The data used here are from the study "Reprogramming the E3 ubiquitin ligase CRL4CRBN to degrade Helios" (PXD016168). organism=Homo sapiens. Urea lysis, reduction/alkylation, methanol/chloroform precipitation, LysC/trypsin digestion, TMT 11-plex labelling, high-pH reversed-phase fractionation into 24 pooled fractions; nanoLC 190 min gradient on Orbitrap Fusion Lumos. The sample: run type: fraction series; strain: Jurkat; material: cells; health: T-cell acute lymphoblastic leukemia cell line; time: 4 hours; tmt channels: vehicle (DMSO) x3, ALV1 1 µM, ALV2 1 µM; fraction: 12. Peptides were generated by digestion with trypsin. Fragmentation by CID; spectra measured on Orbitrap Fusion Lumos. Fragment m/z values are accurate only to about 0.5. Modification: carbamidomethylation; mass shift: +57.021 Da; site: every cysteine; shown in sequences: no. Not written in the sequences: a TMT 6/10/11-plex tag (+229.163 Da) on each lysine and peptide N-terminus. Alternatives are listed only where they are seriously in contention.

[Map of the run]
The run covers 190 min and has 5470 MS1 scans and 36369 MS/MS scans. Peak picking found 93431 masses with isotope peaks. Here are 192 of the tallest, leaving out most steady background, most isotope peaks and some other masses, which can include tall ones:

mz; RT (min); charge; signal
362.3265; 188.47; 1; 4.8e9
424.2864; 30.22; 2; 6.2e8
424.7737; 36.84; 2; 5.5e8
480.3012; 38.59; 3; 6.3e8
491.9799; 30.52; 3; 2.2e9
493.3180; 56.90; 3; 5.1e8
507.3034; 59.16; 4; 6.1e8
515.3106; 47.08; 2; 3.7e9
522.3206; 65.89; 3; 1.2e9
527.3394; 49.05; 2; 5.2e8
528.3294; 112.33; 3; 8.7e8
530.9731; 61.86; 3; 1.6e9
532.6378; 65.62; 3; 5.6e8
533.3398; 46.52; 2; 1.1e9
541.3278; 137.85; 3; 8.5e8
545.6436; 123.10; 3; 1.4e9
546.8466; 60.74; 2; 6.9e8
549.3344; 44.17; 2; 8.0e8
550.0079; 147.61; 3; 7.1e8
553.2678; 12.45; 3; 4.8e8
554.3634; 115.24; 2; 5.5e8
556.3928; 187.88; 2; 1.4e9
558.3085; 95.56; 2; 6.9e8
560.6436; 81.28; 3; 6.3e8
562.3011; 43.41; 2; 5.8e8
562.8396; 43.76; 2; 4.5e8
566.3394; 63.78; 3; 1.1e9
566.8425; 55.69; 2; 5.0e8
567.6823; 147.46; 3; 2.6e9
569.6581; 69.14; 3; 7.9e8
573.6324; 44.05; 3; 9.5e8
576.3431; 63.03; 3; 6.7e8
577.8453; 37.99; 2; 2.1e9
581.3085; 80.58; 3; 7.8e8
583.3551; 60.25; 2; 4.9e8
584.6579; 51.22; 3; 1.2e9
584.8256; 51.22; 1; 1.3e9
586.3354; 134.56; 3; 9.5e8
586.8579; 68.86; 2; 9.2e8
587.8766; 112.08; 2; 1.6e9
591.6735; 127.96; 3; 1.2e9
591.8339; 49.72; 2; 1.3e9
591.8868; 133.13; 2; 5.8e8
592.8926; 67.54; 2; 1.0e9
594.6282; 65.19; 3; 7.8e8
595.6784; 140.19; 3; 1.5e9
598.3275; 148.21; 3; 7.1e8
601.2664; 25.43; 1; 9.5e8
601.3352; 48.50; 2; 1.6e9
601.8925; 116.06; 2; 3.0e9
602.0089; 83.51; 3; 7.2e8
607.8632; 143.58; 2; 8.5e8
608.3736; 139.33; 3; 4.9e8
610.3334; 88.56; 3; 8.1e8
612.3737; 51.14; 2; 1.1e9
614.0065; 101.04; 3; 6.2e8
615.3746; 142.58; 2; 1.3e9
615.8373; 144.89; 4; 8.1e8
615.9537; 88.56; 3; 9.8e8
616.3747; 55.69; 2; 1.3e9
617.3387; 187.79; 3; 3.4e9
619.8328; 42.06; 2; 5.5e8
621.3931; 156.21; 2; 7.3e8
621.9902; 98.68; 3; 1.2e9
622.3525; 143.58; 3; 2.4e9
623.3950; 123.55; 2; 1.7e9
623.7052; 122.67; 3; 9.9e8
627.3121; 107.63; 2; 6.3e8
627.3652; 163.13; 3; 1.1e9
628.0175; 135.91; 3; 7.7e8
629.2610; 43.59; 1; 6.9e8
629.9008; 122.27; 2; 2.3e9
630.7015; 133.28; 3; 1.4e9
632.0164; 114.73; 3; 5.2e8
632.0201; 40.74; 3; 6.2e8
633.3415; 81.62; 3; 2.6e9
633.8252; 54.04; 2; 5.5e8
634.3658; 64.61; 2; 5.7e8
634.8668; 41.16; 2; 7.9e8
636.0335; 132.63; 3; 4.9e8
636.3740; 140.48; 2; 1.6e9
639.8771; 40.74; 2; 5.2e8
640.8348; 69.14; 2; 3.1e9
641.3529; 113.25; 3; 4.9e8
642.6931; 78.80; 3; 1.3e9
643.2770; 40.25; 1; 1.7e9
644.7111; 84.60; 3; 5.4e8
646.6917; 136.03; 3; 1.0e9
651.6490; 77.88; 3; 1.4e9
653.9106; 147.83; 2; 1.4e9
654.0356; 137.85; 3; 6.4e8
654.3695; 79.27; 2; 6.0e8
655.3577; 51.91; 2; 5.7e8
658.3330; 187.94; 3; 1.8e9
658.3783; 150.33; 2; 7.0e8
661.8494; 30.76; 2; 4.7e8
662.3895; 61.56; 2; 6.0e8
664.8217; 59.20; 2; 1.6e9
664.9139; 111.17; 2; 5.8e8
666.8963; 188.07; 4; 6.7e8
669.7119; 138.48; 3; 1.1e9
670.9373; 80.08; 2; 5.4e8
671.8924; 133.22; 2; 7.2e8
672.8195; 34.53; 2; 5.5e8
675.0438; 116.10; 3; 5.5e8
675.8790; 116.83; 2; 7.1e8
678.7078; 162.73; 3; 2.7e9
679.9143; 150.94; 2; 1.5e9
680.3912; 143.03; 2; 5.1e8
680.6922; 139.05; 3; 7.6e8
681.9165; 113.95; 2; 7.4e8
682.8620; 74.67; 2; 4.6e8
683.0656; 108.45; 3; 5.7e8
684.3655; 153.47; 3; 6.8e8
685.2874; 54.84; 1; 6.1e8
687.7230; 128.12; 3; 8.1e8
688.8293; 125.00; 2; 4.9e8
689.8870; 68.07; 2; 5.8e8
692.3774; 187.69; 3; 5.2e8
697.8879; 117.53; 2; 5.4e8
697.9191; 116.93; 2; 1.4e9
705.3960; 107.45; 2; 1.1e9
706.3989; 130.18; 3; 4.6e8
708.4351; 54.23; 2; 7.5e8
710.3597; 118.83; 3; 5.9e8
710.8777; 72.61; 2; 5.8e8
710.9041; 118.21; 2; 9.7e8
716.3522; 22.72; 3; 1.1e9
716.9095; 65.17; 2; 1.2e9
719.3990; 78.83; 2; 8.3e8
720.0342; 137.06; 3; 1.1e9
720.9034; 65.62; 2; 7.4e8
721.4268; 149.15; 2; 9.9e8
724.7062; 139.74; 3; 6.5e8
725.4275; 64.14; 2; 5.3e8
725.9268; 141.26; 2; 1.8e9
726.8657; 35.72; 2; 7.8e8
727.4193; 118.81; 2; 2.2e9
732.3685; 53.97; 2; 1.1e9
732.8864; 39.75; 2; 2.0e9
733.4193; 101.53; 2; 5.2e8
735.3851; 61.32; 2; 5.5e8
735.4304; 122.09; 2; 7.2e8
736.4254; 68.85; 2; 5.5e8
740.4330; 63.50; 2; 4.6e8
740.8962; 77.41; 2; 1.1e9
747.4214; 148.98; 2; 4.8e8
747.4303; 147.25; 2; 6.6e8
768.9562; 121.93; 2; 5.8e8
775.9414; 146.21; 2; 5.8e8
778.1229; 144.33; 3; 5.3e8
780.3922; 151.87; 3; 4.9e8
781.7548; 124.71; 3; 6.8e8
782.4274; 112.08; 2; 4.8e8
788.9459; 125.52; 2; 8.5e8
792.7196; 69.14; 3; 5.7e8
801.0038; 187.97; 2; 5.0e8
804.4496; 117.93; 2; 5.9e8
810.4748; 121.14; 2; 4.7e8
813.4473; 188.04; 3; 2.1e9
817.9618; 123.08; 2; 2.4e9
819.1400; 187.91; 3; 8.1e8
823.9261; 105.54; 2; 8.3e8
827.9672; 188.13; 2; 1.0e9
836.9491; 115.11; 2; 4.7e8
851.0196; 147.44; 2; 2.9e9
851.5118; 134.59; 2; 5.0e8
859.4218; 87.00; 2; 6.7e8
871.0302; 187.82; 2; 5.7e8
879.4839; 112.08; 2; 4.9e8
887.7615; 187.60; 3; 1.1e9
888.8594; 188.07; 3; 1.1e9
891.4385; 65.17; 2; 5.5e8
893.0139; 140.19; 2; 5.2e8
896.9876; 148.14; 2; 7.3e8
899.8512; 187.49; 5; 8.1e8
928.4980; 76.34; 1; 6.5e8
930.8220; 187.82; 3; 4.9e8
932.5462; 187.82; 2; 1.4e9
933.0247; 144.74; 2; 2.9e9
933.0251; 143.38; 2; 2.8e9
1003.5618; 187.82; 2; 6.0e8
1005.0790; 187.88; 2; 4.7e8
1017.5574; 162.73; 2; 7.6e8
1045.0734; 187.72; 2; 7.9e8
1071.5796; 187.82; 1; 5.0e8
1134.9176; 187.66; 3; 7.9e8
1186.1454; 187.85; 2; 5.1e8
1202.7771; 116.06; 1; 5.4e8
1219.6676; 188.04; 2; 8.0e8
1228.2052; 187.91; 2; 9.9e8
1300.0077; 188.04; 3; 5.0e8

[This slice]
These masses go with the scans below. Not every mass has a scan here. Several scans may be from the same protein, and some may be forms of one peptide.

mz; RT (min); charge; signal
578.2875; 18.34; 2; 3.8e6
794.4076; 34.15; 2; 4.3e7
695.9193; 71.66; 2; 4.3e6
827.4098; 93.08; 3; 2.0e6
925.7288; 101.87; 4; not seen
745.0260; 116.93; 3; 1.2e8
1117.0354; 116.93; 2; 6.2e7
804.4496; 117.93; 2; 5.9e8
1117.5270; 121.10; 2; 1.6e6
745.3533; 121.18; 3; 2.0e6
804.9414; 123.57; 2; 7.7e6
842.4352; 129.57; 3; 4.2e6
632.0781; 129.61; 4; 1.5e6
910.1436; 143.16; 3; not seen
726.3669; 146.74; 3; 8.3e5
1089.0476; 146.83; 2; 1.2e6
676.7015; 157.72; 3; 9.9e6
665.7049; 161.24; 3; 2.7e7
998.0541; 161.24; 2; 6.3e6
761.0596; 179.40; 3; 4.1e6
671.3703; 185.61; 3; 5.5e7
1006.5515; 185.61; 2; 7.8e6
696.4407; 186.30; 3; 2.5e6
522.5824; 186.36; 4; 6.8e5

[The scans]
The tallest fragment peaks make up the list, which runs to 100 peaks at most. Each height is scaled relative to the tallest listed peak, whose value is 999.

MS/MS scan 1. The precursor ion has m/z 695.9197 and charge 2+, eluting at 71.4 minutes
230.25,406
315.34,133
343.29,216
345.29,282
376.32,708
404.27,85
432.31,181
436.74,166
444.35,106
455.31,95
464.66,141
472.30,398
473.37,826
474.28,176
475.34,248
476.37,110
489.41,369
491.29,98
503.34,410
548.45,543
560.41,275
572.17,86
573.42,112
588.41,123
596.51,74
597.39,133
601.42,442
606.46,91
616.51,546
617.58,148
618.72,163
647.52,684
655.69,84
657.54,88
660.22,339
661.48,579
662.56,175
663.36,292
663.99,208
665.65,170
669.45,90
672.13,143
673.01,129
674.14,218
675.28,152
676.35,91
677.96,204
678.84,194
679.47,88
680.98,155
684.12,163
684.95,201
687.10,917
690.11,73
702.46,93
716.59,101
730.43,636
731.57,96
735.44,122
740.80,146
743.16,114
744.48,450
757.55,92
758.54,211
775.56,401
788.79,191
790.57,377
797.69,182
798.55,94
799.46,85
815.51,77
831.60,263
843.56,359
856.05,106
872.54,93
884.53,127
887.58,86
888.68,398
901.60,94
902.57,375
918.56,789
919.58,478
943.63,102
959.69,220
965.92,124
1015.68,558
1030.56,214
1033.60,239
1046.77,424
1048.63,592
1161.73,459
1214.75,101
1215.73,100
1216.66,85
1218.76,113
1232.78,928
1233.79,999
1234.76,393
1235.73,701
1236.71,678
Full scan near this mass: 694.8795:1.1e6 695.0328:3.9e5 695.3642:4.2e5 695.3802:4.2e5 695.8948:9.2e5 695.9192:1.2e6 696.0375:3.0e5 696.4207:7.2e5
Annotated peaks: 376.32 (y1 +K), 489.41 (y2 +L), 560.41 (y3 +A), 647.52 (y4 +S), 775.56 (y5 +Q), 888.68 (y6 +L), 959.69 (y7 +A), 1046.77 (y8 +S), 345.29 (b1 +D), 432.31 (b2 +S), 503.34 (b3 +A), 616.51 (b4 +L), 744.48 (b5 +Q), 831.60 (b6 +S), 902.57 (b7 +A), 1015.68 (b8 +L), 757.55 (y5-H2O), 758.54 (y5-NH3), 884.53 (b7-H2O), 404.27 (a2), 475.34 (a3), 687.10 (precursor-H2O 2+), 617.58 (b4 isotope)
Top candidate: DSALQSALK
Conf.: very strong, 99%

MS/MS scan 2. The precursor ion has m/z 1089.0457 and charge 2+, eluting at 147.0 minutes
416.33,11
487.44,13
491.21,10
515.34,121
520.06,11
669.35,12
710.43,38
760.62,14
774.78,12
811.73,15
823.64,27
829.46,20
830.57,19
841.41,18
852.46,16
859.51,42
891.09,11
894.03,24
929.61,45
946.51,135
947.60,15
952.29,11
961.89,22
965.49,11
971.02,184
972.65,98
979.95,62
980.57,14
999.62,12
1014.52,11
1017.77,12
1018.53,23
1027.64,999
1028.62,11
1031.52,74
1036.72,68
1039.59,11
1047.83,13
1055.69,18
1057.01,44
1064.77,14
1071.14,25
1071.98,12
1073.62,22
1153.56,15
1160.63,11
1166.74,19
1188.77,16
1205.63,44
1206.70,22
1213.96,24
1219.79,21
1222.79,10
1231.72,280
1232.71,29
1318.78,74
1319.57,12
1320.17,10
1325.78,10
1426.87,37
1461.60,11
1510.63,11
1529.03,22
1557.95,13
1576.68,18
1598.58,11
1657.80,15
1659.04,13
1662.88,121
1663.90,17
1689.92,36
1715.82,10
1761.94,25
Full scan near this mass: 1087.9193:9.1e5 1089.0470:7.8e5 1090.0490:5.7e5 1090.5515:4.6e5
Annotated peaks: 859.51 (y8), 946.51 (y9 +S), 1205.63 (y12 +TSA), 1662.88 (y16), 1761.94 (y17 +V), 515.34 (b3 +GEV), 972.65 (b7), 1073.62 (b8 +T), 1231.72 (b10 +SA), 1318.78 (b11 +S), 1529.03 (b13 +PL), 947.60 (y9 isotope), 1206.70 (y12 isotope), 1232.71 (b10 isotope), 1663.90 (y16 isotope)
Top candidate: GEVPCTVTSASPLEEATLS
Conf.: very strong, 99%

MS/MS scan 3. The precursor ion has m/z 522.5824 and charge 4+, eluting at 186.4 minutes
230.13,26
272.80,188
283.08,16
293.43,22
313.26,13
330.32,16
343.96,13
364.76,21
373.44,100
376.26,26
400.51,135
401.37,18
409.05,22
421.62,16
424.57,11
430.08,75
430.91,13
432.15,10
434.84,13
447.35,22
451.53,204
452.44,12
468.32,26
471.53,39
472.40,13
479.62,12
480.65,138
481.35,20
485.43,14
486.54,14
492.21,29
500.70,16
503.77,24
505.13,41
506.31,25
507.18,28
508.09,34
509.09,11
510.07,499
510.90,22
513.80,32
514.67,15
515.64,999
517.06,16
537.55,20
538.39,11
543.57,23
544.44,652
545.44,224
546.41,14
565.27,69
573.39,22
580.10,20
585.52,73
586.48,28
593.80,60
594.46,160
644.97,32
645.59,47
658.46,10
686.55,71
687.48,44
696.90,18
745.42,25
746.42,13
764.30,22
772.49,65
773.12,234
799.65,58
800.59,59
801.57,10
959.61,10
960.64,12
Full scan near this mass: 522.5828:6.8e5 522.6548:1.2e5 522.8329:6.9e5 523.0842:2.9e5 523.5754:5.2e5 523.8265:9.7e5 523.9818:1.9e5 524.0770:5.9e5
Annotated peaks: 376.26 (y1 +K), 447.35 (y2 +A), 544.44 (y3 +P), 272.80 (y3 2+), 451.53 (y4 2+ +K), 644.97 (y7 2+ +CNL), 573.39 (b3 +MVI), 686.55 (b4 +L), 799.65 (b5 +L), 400.51 (b5 2+), 480.65 (b6 2+ +C), 537.55 (b7 2+ +N)
Top candidate: MVILLCNLKPAK
Conf.: very strong, 99%

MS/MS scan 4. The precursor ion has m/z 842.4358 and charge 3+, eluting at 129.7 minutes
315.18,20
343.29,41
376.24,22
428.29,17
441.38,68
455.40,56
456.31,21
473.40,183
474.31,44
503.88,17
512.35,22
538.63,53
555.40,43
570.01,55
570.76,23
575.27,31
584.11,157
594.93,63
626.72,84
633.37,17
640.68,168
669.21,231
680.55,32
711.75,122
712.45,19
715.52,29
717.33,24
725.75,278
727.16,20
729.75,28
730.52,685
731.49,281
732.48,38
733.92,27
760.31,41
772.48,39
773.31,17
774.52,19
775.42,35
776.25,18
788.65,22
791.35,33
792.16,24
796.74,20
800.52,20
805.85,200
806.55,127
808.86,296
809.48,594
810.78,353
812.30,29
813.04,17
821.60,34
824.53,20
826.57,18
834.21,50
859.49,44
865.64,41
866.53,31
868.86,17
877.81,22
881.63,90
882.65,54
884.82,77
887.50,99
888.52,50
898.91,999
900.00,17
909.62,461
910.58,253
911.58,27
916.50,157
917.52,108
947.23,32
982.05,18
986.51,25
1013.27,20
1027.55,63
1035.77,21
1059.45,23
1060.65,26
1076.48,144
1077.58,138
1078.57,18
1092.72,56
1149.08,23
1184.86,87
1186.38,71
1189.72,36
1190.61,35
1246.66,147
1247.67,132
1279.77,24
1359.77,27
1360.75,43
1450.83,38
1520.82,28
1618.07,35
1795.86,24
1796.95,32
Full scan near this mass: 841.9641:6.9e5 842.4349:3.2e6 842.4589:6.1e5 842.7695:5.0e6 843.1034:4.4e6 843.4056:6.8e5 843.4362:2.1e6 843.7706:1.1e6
Annotated peaks: 376.24 (y1 +K), 473.40 (y2 +P), 633.37 (y3 +C), 730.52 (y4 +P), 859.49 (y5 +E), 916.50 (y6 +G), 1076.48 (y7 +C), 1189.72 (y8 +L), 1246.66 (y9 +G), 1359.77 (y10 +I), 680.55 (y10 2+), 808.86 (y12 2+ +PC), 1035.77 (y16 2+), 343.29 (b1 +L), 555.40 (b3 +LV), 715.52 (b4 +C), 772.48 (b5 +G), 909.62 (b6 +H), 584.11 (b8 2+ +PC), 1279.77 (b9 +I), 640.68 (b9 2+), 669.21 (b10 2+ +G), 725.75 (b11 2+ +L), 805.85 (b12 2+ +C), 834.21 (b13 2+ +G), 1795.86 (b14 +E), 898.91 (b14 2+), 947.23 (b15 2+ +P), 881.63 (a6), 474.31 (y2 isotope), 731.49 (y4 isotope), 773.31 (b5 isotope), 910.58 (b6 isotope), 917.52 (y6 isotope), 1247.67 (y9 isotope), 1796.95 (b14 isotope)
Top candidate: LLVCGHPCIGLCGEPCPK
Conf.: very strong, 99%

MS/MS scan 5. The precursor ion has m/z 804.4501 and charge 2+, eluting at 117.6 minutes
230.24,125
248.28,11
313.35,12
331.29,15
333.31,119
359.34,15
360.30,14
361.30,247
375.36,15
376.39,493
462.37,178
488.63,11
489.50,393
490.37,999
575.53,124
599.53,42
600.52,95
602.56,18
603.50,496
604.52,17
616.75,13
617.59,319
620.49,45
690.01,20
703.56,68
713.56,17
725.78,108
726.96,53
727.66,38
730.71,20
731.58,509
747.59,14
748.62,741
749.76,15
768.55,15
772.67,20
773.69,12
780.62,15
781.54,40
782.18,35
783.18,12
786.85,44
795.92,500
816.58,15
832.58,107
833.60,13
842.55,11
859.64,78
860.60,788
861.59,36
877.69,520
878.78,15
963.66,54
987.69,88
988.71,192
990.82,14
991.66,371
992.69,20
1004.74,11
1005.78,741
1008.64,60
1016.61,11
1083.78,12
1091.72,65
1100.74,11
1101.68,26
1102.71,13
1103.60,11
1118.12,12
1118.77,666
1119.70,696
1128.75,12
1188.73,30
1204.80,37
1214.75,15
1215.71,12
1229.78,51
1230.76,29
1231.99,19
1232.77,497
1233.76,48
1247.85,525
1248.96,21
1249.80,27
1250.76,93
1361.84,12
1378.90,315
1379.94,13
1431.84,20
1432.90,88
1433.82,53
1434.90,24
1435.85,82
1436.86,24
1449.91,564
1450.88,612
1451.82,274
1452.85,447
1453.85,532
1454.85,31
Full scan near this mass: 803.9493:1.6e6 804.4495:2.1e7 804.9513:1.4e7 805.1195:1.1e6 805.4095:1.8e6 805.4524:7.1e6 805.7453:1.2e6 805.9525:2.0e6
Annotated peaks: 376.39 (y1 +K), 489.50 (y2 +L), 617.59 (y3 +Q), 748.62 (y4 +M), 877.69 (y5 +E), 1005.78 (y6 +Q), 1118.77 (y7 +I), 1247.85 (y8 +E), 361.30 (b1 +M), 490.37 (b2 +E), 603.50 (b3 +I), 731.58 (b4 +Q), 860.60 (b5 +E), 991.66 (b6 +M), 1119.70 (b7 +Q), 1232.77 (b8 +L), 599.53 (y3-H2O), 600.52 (y3-NH3), 859.64 (y5-H2O), 987.69 (y6-H2O), 988.71 (y6-NH3), 1229.78 (y8-H2O), 333.31 (a1), 462.37 (a2), 575.53 (a3), 703.56 (a4), 832.58 (a5), 963.66 (a6), 1091.72 (a7), 1204.80 (a8), 795.92 (precursor-H2O 2+), 604.52 (b3 isotope), 749.76 (y4 isotope), 861.59 (b5 isotope), 878.78 (y5 isotope), 992.69 (b6 isotope), 1233.76 (b8 isotope), 1248.96 (y8 isotope)
Top candidate: MEIQEMQLK
Conf.: moderate, 70%
Runners-up: MELQEMQLK [very weak, 25%]
The I/L forms fit the peaks equally well.

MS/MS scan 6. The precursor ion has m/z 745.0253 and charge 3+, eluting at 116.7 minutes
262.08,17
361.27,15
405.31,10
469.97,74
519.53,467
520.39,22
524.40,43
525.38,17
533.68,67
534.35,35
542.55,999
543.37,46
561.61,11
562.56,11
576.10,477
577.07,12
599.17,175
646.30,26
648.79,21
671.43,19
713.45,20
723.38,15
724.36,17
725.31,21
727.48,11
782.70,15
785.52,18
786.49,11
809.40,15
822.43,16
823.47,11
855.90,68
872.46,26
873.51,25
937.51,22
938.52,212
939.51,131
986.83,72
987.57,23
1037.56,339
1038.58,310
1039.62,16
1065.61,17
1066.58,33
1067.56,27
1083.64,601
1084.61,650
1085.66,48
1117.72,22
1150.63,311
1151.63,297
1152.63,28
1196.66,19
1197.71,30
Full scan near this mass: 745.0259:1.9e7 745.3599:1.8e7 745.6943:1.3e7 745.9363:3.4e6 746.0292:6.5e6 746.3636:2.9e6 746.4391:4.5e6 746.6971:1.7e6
Annotated peaks: 524.40 (y4), 872.46 (y7 +SNF), 1083.64 (y9 +PN), 542.55 (y9 2+), 1196.66 (y10 +I), 599.17 (y10 2+), 646.30 (b4), 938.52 (b6 +YE), 1037.56 (b7 +V), 519.53 (b7 2+), 1150.63 (b8 +I), 576.10 (b8 2+), 986.83 (b15 2+), 1066.58 (y9-NH3), 525.38 (y4 isotope), 939.51 (b6 isotope), 1067.56 (y9-NH3 isotope)
Top candidate: EGDDYEVIPNSNFYVSR
Conf.: very strong, 99%

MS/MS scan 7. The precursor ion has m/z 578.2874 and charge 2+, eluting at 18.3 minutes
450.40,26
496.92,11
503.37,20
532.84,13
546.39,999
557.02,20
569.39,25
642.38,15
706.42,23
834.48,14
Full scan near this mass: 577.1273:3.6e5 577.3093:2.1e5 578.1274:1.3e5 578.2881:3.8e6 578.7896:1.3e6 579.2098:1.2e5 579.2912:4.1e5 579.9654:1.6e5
Annotated peaks: 450.40 (y3 +QFR), 706.42 (b4), 834.48 (b5 +Q), 569.39 (precursor-H2O 2+)
Top candidate: EM(ox)AEQFR
Conf.: strong, 90%

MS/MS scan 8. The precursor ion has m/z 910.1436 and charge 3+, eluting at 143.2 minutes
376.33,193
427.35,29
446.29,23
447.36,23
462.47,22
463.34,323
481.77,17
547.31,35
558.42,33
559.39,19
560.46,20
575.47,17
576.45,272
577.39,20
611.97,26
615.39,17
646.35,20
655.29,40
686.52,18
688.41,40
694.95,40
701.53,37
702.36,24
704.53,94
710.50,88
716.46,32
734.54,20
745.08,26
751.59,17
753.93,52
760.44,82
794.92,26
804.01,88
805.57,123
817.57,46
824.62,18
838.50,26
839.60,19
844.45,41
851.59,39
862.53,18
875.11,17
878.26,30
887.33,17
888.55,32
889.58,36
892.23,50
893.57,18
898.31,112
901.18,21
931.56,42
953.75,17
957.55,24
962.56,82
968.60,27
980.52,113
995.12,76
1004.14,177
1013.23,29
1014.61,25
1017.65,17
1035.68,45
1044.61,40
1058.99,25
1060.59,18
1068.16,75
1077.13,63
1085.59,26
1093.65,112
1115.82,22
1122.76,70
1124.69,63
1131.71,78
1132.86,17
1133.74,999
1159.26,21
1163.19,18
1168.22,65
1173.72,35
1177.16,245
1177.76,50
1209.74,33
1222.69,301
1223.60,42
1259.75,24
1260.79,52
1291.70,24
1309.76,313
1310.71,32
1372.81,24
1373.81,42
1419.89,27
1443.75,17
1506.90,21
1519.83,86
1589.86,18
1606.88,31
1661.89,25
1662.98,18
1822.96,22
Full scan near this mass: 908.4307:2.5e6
Annotated peaks: 376.33 (y1 +K), 463.34 (y2 +S), 576.45 (y3 +L), 704.53 (y4 +Q), 805.57 (y5 +T), 1035.68 (y7 +ET), 1122.76 (y8 +S), 1209.74 (y9 +S), 1419.89 (y11 +PL), 710.50 (y11 2+), 1506.90 (y12 +S), 753.93 (y12 2+), 615.39 (b4), 716.46 (b5 +T), 817.57 (b6 +T), 980.52 (b7 +Y), 1093.65 (b8 +L), 1222.69 (b9 +E), 1309.76 (b10 +S), 1519.83 (b12 +PL), 760.44 (b12 2+), 1606.88 (b13 +S), 804.01 (b13 2+), 1822.96 (b15 +SE), 1013.23 (b17 2+ +TT), 1133.74 (b19 2+ +QL), 1177.16 (b20 2+ +S), 888.55 (y6-H2O), 889.58 (y6-NH3), 1291.70 (b10-H2O), 646.35 (b10-H2O 2+), 694.95 (b11-H2O 2+), 794.92 (b13-H2O 2+), 838.50 (b14-H2O 2+), 1004.14 (b17-H2O 2+), 1068.16 (b18-H2O 2+), 1124.69 (b19-H2O 2+), 1168.22 (b20-H2O 2+), 688.41 (a5), 962.56 (b7-H2O or b16 2+), 577.39 (y3 isotope), 1223.60 (b9 isotope), 1310.71 (b10 isotope)
Top candidate: PCAGTTYLESPLSSETTQLSK
Conf.: very strong, 99%

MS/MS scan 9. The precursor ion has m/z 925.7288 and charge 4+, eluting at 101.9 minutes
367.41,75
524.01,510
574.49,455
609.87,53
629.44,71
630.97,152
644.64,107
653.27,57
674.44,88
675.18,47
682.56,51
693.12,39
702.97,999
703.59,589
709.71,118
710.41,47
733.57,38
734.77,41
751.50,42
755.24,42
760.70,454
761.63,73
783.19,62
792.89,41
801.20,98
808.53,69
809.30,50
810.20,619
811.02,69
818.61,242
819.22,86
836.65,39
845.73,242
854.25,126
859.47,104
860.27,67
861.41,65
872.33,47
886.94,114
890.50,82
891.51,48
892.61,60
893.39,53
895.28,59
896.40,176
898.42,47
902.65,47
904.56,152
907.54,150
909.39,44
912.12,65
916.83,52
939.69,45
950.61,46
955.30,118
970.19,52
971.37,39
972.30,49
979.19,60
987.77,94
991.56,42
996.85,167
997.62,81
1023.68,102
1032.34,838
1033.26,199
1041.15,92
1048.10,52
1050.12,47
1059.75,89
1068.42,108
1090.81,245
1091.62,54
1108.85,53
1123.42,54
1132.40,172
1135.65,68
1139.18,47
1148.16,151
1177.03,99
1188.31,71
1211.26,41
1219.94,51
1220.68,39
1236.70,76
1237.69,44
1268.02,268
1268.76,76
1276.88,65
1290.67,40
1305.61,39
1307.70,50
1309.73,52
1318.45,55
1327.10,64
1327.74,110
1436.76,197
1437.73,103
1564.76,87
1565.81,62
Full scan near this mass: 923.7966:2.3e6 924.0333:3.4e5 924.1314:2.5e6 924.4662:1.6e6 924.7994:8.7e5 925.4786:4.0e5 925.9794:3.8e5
Annotated peaks: 733.57 (y2 +KK), 524.01 (y5 2+ +PTD), 574.49 (y6 2+ +T), 630.97 (y7 2+ +I), 674.44 (y8 2+ +S), 702.97 (y9 2+ +G), 760.70 (y10 2+ +N(deam)), 810.20 (y11 2+ +V), 845.73 (y12 2+ +A), 939.69 (y14 2+ +ST), 1068.42 (y17 2+ +AAD), 1132.40 (y18 2+ +Q), 890.50 (b5), 991.56 (b6 +T), 1135.65 (b8 +GS), 1236.70 (b9 +T), 1436.76 (b11 +SI), 1564.76 (b12 +Q), 818.61 (b13 2+ +A), 854.25 (b14 2+ +A), 955.30 (b16 2+ +DS), 1041.15 (b18 2+ +TA), 1090.81 (b19 2+ +V), 1148.16 (b20 2+ +N(deam)), 1177.03 (b21 2+ +G), 1327.10 (b24 2+ +SIT), 1305.61 (b10-H2O), 1023.68 (y16-H2O 2+ or y26 3+), 1032.34 (y16 2+ or b18-H2O 2+), 891.51 (b5 isotope), 1237.69 (b9 isotope), 1437.73 (b11 isotope), 1565.81 (b12 isotope)
Top candidate: ICEEETGSTSIQAADSTAVN(deam)GSITPTDKK isolated at M+1
Conf.: strong, 90%

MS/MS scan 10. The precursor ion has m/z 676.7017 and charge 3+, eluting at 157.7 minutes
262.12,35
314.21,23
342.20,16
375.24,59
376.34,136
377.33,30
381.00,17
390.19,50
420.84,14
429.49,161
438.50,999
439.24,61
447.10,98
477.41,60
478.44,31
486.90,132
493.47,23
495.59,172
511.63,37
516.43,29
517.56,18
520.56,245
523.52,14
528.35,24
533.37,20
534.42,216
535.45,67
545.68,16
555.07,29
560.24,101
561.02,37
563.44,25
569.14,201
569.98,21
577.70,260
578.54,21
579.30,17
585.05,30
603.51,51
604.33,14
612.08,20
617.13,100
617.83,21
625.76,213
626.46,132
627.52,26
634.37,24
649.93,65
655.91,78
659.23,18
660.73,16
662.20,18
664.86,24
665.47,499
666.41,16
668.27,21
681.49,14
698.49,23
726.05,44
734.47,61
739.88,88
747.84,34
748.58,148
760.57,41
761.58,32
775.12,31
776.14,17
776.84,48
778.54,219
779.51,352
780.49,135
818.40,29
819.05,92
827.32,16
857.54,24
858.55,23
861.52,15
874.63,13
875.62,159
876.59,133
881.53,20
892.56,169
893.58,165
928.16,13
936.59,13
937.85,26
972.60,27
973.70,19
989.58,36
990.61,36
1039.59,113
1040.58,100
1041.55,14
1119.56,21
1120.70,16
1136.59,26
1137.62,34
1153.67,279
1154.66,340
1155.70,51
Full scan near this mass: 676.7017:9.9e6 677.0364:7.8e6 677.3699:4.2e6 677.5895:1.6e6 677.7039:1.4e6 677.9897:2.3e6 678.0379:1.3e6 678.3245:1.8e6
Annotated peaks: 376.34 (y1 +K), 477.41 (y2 +T), 534.42 (y3 +G), 778.54 (y5 +PF), 875.62 (y6 +P), 438.50 (y6 2+), 989.58 (y7 +N), 495.59 (y7 2+), 569.14 (y8 2+ +M(ox)), 779.51 (b5), 892.56 (b6 +I), 1039.59 (b7 +M(ox)), 520.56 (b7 2+), 1153.67 (b8 +N), 577.70 (b8 2+), 516.43 (y3-H2O), 760.57 (y5-H2O), 857.54 (y6-H2O), 665.47 (b10-H2O 2+), 617.13 (b9-H2O 2+ or y9-NH3 2+), 625.76 (y9 2+ or b9 2+), 377.33 (y1 isotope), 535.45 (y3 isotope), 780.49 (b5 isotope)
Top candidate: SFDTVIM(ox)NPPFGTK
Conf.: very strong, 99%

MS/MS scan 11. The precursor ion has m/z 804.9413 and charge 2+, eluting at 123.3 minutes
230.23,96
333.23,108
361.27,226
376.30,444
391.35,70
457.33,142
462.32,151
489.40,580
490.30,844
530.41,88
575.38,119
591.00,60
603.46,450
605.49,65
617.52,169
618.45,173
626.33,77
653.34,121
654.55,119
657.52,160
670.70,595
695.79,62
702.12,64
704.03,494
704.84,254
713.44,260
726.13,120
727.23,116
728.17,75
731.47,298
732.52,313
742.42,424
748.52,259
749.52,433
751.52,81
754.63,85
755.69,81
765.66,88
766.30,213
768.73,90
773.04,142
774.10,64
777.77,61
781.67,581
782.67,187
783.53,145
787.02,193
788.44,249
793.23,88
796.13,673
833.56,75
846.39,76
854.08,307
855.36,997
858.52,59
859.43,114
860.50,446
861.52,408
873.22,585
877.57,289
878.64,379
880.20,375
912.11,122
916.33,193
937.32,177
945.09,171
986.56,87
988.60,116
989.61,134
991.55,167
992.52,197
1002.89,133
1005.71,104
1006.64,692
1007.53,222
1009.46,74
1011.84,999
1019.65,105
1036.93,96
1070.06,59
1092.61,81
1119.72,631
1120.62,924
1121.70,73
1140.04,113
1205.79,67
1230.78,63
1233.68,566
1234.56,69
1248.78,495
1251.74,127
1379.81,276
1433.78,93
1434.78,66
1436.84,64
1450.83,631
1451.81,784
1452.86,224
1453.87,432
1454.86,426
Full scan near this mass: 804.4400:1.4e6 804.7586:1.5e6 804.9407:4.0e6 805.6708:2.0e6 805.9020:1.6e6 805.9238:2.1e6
Annotated peaks: 376.30 (y1 +K), 489.40 (y2 +L), 618.45 (y3 +Q(deam)), 749.52 (y4 +M), 878.64 (y5 +E), 1006.64 (y6 +Q), 1119.72 (y7 +L), 1248.78 (y8 +E), 361.27 (b1 +M), 490.30 (b2 +E), 603.46 (b3 +L), 731.47 (b4 +Q), 860.50 (b5 +E), 991.55 (b6 +M), 1120.62 (b7 +Q(deam)), 1233.68 (b8 +L), 988.60 (y6-H2O), 989.61 (y6-NH3), 1230.78 (y8-H2O), 713.44 (b4-H2O), 333.23 (a1), 462.32 (a2), 575.38 (a3), 1092.61 (a7), 1205.79 (a8), 796.13 (precursor-H2O 2+), 1007.53 (y6 isotope), 1121.70 (b7 isotope), 1234.56 (b8 isotope)
Top candidate: MELQEMQ(deam)LK
Conf.: very weak, 35%
Runners-up: MEIQEMQ(deam)LK [very weak, 35%]; MELQ(deam)EMQLK [very weak, 30%]

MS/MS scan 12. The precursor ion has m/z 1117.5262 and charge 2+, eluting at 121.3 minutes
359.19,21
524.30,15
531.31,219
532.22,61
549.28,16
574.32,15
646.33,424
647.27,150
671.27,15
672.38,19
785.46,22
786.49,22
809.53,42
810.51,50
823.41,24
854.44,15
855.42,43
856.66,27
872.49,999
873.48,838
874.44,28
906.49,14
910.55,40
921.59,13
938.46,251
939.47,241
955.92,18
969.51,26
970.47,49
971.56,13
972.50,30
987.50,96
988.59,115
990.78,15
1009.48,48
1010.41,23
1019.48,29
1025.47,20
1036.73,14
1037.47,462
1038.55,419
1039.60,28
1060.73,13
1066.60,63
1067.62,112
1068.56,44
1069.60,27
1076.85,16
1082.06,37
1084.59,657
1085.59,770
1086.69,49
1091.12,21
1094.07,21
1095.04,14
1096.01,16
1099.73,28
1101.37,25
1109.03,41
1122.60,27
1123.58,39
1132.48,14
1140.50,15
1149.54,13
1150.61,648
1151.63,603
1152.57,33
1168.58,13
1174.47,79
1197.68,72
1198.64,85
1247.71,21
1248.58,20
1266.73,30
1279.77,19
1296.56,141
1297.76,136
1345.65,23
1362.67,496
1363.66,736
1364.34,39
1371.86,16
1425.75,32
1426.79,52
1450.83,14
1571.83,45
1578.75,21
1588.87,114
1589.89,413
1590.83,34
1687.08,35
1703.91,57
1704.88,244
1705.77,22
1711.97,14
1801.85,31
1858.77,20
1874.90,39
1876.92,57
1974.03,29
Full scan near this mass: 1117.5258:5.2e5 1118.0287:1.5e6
Compared with scan 6, this peptide measures about 0.98 Da heavier. Recurring here: scan 6's b4, b6, b7, b8, y4 and y7.
Annotated peaks: 524.30 (y4), 785.46 (y6 +NF), 872.49 (y7 +S), 987.50 (y8 +N(deam)), 1084.59 (y9 +P), 1197.68 (y10 +I), 1296.56 (y11 +V), 1425.75 (y12 +E), 1588.87 (y13 +Y), 1703.91 (y14 +D), 359.19 (b1 +E), 531.31 (b3 +GD), 646.33 (b4 +D), 809.53 (b5 +Y), 938.46 (b6 +E), 1037.47 (b7 +V), 1150.61 (b8 +I), 1247.71 (b9 +P), 1362.67 (b10 +N(deam)), 855.42 (y7-NH3), 969.51 (y8-H2O), 970.47 (y8-NH3), 1066.60 (y9-H2O), 1067.62 (y9-NH3), 1571.83 (y13-NH3), 1801.85 (y15-NH3), 1858.77 (y16-NH3), 1019.48 (b7-H2O), 1345.65 (b10-NH3), 1009.48 (a7), 1122.60 (a8), 532.22 (b3 isotope), 647.27 (b4 isotope), 971.56 (y8-NH3 isotope), 1068.56 (y9-NH3 isotope), 1248.58 (b9 isotope), 1297.76 (y11 isotope)
Top candidate: EGDDYEVIPN(deam)SNFYVSR
Conf.: very strong, 99%

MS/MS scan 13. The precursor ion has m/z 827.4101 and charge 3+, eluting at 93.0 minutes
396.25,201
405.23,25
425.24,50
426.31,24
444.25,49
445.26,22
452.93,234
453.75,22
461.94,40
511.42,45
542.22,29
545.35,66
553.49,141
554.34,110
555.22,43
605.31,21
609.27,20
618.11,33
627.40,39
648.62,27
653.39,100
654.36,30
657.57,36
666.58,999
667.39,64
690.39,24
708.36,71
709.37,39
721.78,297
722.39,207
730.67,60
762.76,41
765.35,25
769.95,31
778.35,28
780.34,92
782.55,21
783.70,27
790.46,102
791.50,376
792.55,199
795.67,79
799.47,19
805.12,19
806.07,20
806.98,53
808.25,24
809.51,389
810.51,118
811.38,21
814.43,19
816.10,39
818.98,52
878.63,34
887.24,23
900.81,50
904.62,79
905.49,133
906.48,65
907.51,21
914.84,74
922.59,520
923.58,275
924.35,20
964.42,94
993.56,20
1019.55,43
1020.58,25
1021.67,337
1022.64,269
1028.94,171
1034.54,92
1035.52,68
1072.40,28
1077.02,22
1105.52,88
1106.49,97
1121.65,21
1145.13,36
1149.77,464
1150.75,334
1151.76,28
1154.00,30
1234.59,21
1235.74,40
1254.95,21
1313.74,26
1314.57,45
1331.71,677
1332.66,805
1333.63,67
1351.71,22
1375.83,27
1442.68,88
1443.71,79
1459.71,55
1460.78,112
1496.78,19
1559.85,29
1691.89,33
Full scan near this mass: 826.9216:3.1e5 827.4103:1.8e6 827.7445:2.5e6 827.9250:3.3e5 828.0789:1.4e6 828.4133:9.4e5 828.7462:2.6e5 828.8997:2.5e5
Annotated peaks: 425.24 (y3 +SYR), 554.34 (y4 +E), 653.39 (y5 +V), 790.46 (y6 +H), 905.49 (y7 +D), 1034.54 (y8 +E), 1105.52 (y9 +A), 553.49 (y9 2+), 1234.59 (y10 +E), 1331.71 (y11 +P), 666.58 (y11 2+), 1459.71 (y12 +Q), 780.34 (y13 2+ +V), 887.24 (y15 2+ +TL), 444.25 (b2 +VD), 545.35 (b3 +T), 708.36 (b4 +Y), 809.51 (b5 +T), 922.59 (b6 +L), 1021.67 (b7 +V), 1149.77 (b8 +Q), 1375.83 (b10 +PE), 964.42 (b15 2+), 1028.94 (b16 2+ +E), 1442.68 (y12-NH3), 791.50 (b5-H2O), 904.62 (b6-H2O), 555.22 (y4 isotope), 654.36 (y5 isotope), 709.37 (b4 isotope), 792.55 (b5-H2O isotope), 810.51 (b5 isotope), 906.48 (y7 isotope), 923.58 (b6 isotope), 1022.64 (b7 isotope), 1035.52 (y8 isotope), 1150.75 (b8 isotope), 1443.71 (y12-NH3 isotope)
Top candidate: VDTYTLVQPEAEDHVESYR
Conf.: very strong, 99%

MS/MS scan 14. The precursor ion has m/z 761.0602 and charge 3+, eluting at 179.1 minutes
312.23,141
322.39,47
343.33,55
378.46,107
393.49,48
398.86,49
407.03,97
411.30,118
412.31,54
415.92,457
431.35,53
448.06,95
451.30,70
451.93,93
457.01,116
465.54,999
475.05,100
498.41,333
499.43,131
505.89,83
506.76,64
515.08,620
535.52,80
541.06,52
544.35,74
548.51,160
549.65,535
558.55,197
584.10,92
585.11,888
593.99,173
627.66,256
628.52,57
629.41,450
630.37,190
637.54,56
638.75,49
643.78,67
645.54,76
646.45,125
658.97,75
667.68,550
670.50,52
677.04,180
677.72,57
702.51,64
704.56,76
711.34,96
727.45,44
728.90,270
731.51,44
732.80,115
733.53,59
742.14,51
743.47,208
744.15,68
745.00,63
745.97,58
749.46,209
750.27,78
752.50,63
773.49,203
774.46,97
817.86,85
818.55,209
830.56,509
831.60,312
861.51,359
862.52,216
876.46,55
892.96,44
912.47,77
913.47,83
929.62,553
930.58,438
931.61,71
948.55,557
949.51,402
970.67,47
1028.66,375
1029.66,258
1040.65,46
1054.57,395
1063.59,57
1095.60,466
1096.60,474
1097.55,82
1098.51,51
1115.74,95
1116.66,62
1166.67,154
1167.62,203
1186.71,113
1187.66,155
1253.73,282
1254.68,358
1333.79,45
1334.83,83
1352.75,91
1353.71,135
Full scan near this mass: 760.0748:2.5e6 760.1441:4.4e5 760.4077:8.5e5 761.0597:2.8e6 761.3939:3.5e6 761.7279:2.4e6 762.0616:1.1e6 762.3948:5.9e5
Annotated peaks: 312.23 (y2 +HR), 411.30 (y3 +V), 498.41 (y4 +S), 629.41 (y5 +M), 861.51 (y7 +TM), 431.35 (y7 2+), 948.55 (y8 +S), 475.05 (y8 2+), 1095.60 (y9 +F), 548.51 (y9 2+), 1166.67 (y10 +A), 584.10 (y10 2+), 1253.73 (y11 +S), 627.66 (y11 2+), 1352.75 (y12 +V), 677.04 (y12 2+), 451.93 (y12 3+), 343.33 (b1 +L), 544.35 (b3 +SN), 645.54 (b4 +T), 773.49 (b5 +Q), 830.56 (b6 +G), 929.62 (b7 +V), 465.54 (b7 2+), 1028.66 (b8 +V), 515.08 (b8 2+), 1115.74 (b9 +S), 558.55 (b9 2+), 1186.71 (b10 +A), 593.99 (b10 2+), 1333.79 (b11 +F), 667.68 (b11 2+), 743.47 (y6-NH3), 549.65 (b9-H2O 2+), 585.11 (b10-H2O 2+), 752.50 (b13-H2O 2+), 499.43 (y4 isotope), 630.37 (y5 isotope), 774.46 (b5 isotope), 831.60 (b6 isotope), 862.52 (y7 isotope), 949.51 (y8 isotope), 1029.66 (b8 isotope), 1116.66 (b9 isotope)
Top candidate: LSNTQGVVSAFSTMMSVHR
Conf.: very strong, 99%

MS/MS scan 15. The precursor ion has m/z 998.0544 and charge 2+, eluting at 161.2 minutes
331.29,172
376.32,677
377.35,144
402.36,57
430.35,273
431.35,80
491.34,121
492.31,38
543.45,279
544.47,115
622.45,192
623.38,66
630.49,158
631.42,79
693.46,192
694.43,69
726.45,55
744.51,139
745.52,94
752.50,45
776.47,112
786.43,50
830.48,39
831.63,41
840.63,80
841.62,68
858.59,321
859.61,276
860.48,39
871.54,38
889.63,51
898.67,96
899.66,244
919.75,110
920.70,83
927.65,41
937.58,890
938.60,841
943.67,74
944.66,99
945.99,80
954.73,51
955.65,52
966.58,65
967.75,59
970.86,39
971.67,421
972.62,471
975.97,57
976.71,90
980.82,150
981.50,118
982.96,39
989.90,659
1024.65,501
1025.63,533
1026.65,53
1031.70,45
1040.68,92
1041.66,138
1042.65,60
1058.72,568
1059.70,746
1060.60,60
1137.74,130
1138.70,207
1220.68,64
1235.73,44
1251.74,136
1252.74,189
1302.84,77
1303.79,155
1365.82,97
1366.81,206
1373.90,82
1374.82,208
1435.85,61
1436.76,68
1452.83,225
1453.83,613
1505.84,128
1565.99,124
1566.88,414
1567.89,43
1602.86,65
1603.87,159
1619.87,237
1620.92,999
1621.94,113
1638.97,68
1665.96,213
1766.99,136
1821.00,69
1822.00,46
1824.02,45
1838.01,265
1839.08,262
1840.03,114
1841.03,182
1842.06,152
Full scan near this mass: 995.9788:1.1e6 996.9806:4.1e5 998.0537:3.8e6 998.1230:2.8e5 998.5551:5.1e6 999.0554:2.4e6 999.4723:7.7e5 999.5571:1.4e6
Annotated peaks: 376.32 (y1 +K), 491.34 (y2 +D), 622.45 (y3 +M), 693.46 (y4 +A), 937.58 (y6 +PF), 1024.65 (y7 +S), 1137.74 (y8 +L), 1251.74 (y9 +N), 1365.82 (y10 +N), 1452.83 (y11 +S), 1565.99 (y12 +L), 331.29 (b1 +T), 430.35 (b2 +V), 543.45 (b3 +L), 630.49 (b4 +S), 744.51 (b5 +N), 858.59 (b6 +N), 971.67 (b7 +L), 1058.72 (b8 +S), 1302.84 (b10 +PF), 1373.90 (b11 +A), 1619.87 (b13 +MD), 1435.85 (y11-NH3), 726.45 (b5-H2O), 954.73 (b7-NH3), 1040.68 (b8-H2O), 1041.66 (b8-NH3), 1138.70 (b9-NH3), 1602.86 (b13-NH3), 402.36 (a2), 830.48 (a6), 943.67 (a7), 840.63 (b6-H2O or y5), 377.35 (y1 isotope), 431.35 (b2 isotope), 492.31 (y2 isotope), 544.47 (b3 isotope), 623.38 (y3 isotope), 631.42 (b4 isotope), 694.43 (y4 isotope), 1042.65 (b8-NH3 isotope), 1436.76 (y11-NH3 isotope)
Top candidate: TVLSNNLSPFAMDK
Conf.: very strong, 99%

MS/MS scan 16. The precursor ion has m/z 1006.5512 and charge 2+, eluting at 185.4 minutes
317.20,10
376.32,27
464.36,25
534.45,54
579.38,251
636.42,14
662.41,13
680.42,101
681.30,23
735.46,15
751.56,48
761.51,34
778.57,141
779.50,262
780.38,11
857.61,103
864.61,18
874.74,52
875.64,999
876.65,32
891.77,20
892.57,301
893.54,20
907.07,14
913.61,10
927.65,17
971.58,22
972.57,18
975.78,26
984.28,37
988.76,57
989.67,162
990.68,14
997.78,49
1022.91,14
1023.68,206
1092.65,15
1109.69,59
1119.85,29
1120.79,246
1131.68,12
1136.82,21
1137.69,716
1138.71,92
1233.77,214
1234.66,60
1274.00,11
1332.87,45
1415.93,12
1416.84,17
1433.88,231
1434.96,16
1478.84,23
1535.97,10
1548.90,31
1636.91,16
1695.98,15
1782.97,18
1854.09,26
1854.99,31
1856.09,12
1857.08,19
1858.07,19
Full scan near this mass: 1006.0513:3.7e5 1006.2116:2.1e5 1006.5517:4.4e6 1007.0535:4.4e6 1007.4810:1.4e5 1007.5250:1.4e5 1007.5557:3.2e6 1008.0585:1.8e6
Against scan 10, the neutral mass is about 16.00 Da lighter. Recurring here: that scan's b5, b6, y1, y3, y5, y6 and y7. Shifted by that mass: scan 10's b7 to 1023.68, b8 to 1137.69.
Annotated peaks: 376.32 (y1 +K), 534.45 (y3 +GT), 778.57 (y5 +PF), 875.64 (y6 +P), 989.67 (y7 +N), 1120.79 (y8 +M), 1233.77 (y9 +I), 1332.87 (y10 +V), 1433.88 (y11 +T), 1548.90 (y12 +D), 464.36 (b2 +SF), 579.38 (b3 +D), 680.42 (b4 +T), 779.50 (b5 +V), 892.57 (b6 +I), 1023.68 (b7 +M), 1137.69 (b8 +N), 1478.84 (b11 +PPF), 1535.97 (b12 +G), 1636.91 (b13 +T), 857.61 (y6-H2O), 971.58 (y7-H2O), 1415.93 (y11-H2O), 662.41 (b4-H2O), 874.74 (b6-H2O), 751.56 (a5), 1109.69 (a8), 997.78 (precursor-H2O 2+), 681.30 (b4 isotope), 780.38 (b5 isotope), 876.65 (y6 isotope), 893.54 (b6 isotope), 990.68 (y7 isotope), 1138.71 (b8 isotope), 1434.96 (y11 isotope)
Top candidate: SFDTVIMNPPFGTK
Conf.: very strong, 99%

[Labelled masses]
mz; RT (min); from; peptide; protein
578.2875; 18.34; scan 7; EM(ox)AEQFR; FAF1
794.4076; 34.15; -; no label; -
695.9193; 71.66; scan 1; DSALQSALK; PTCD1
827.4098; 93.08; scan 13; VDTYTLVQPEAEDHVESYR; ZNFX1
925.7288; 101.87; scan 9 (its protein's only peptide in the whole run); ICEEETGSTSIQAADSTAVN(deam)GSITPTDKK isolated at M+1; GLYR1 (rests on one peptide)
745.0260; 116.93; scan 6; EGDDYEVIPNSNFYVSR; SMC4
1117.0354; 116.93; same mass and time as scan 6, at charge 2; EGDDYEVIPNSNFYVSR; SMC4
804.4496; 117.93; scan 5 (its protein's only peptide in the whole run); MEIQEMQLK (I or L uncertain); TPM4 (or a close relative) (rests on one peptide)
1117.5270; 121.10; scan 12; EGDDYEVIPN(deam)SNFYVSR; SMC4
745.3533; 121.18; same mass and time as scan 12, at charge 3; EGDDYEVIPN(deam)SNFYVSR; SMC4
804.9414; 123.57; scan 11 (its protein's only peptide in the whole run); MELQEMQ(deam)LK (site uncertain); TPM4 (or a close relative) (rests on one peptide)
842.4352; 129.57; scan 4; LLVCGHPCIGLCGEPCPK; ZNFX1
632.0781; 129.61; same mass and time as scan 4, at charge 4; LLVCGHPCIGLCGEPCPK; ZNFX1
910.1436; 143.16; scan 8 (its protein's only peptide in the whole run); PCAGTTYLESPLSSETTQLSK; MRPS17 (rests on one peptide)
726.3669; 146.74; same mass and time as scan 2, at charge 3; GEVPCTVTSASPLEEATLS; ATP5PO
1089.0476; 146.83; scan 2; GEVPCTVTSASPLEEATLS; ATP5PO
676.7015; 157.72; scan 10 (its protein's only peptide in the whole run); SFDTVIM(ox)NPPFGTK; METTL5 (rests on one peptide)
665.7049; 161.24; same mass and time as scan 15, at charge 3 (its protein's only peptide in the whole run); TVLSNNLSPFAMDK; EP300 (rests on one peptide)
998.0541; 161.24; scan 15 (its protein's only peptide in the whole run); TVLSNNLSPFAMDK; EP300 (rests on one peptide)
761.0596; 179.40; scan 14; LSNTQGVVSAFSTMMSVHR; ATP5PO
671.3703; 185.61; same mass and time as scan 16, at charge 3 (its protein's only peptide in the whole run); SFDTVIMNPPFGTK; METTL5 (rests on one peptide)
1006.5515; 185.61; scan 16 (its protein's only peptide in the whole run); SFDTVIMNPPFGTK; METTL5 (rests on one peptide)
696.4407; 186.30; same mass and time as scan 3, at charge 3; MVILLCNLKPAK; AIMP1
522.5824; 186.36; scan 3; MVILLCNLKPAK; AIMP1

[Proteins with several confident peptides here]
- Scans 2 and 14: 2 peptides of ATP synthase peripheral stalk subunit OSCP, mitochondrial (ATP5PO, P48047). These scans cover residues 118-155 of its 213 residues.
- Scans 4 and 13: 2 peptides of NFX1-type zinc finger-containing protein 1 (ZNFX1, Q9P2E3). These scans cover residues 316-334 and 1543-1560 of its 1918 residues.
- Scans 5 and 11: 2 peptides of Tropomyosin alpha-4 chain (TPM4, P67936). These scans cover residues 105-113 of its 248 residues. Each could also come from a close relative.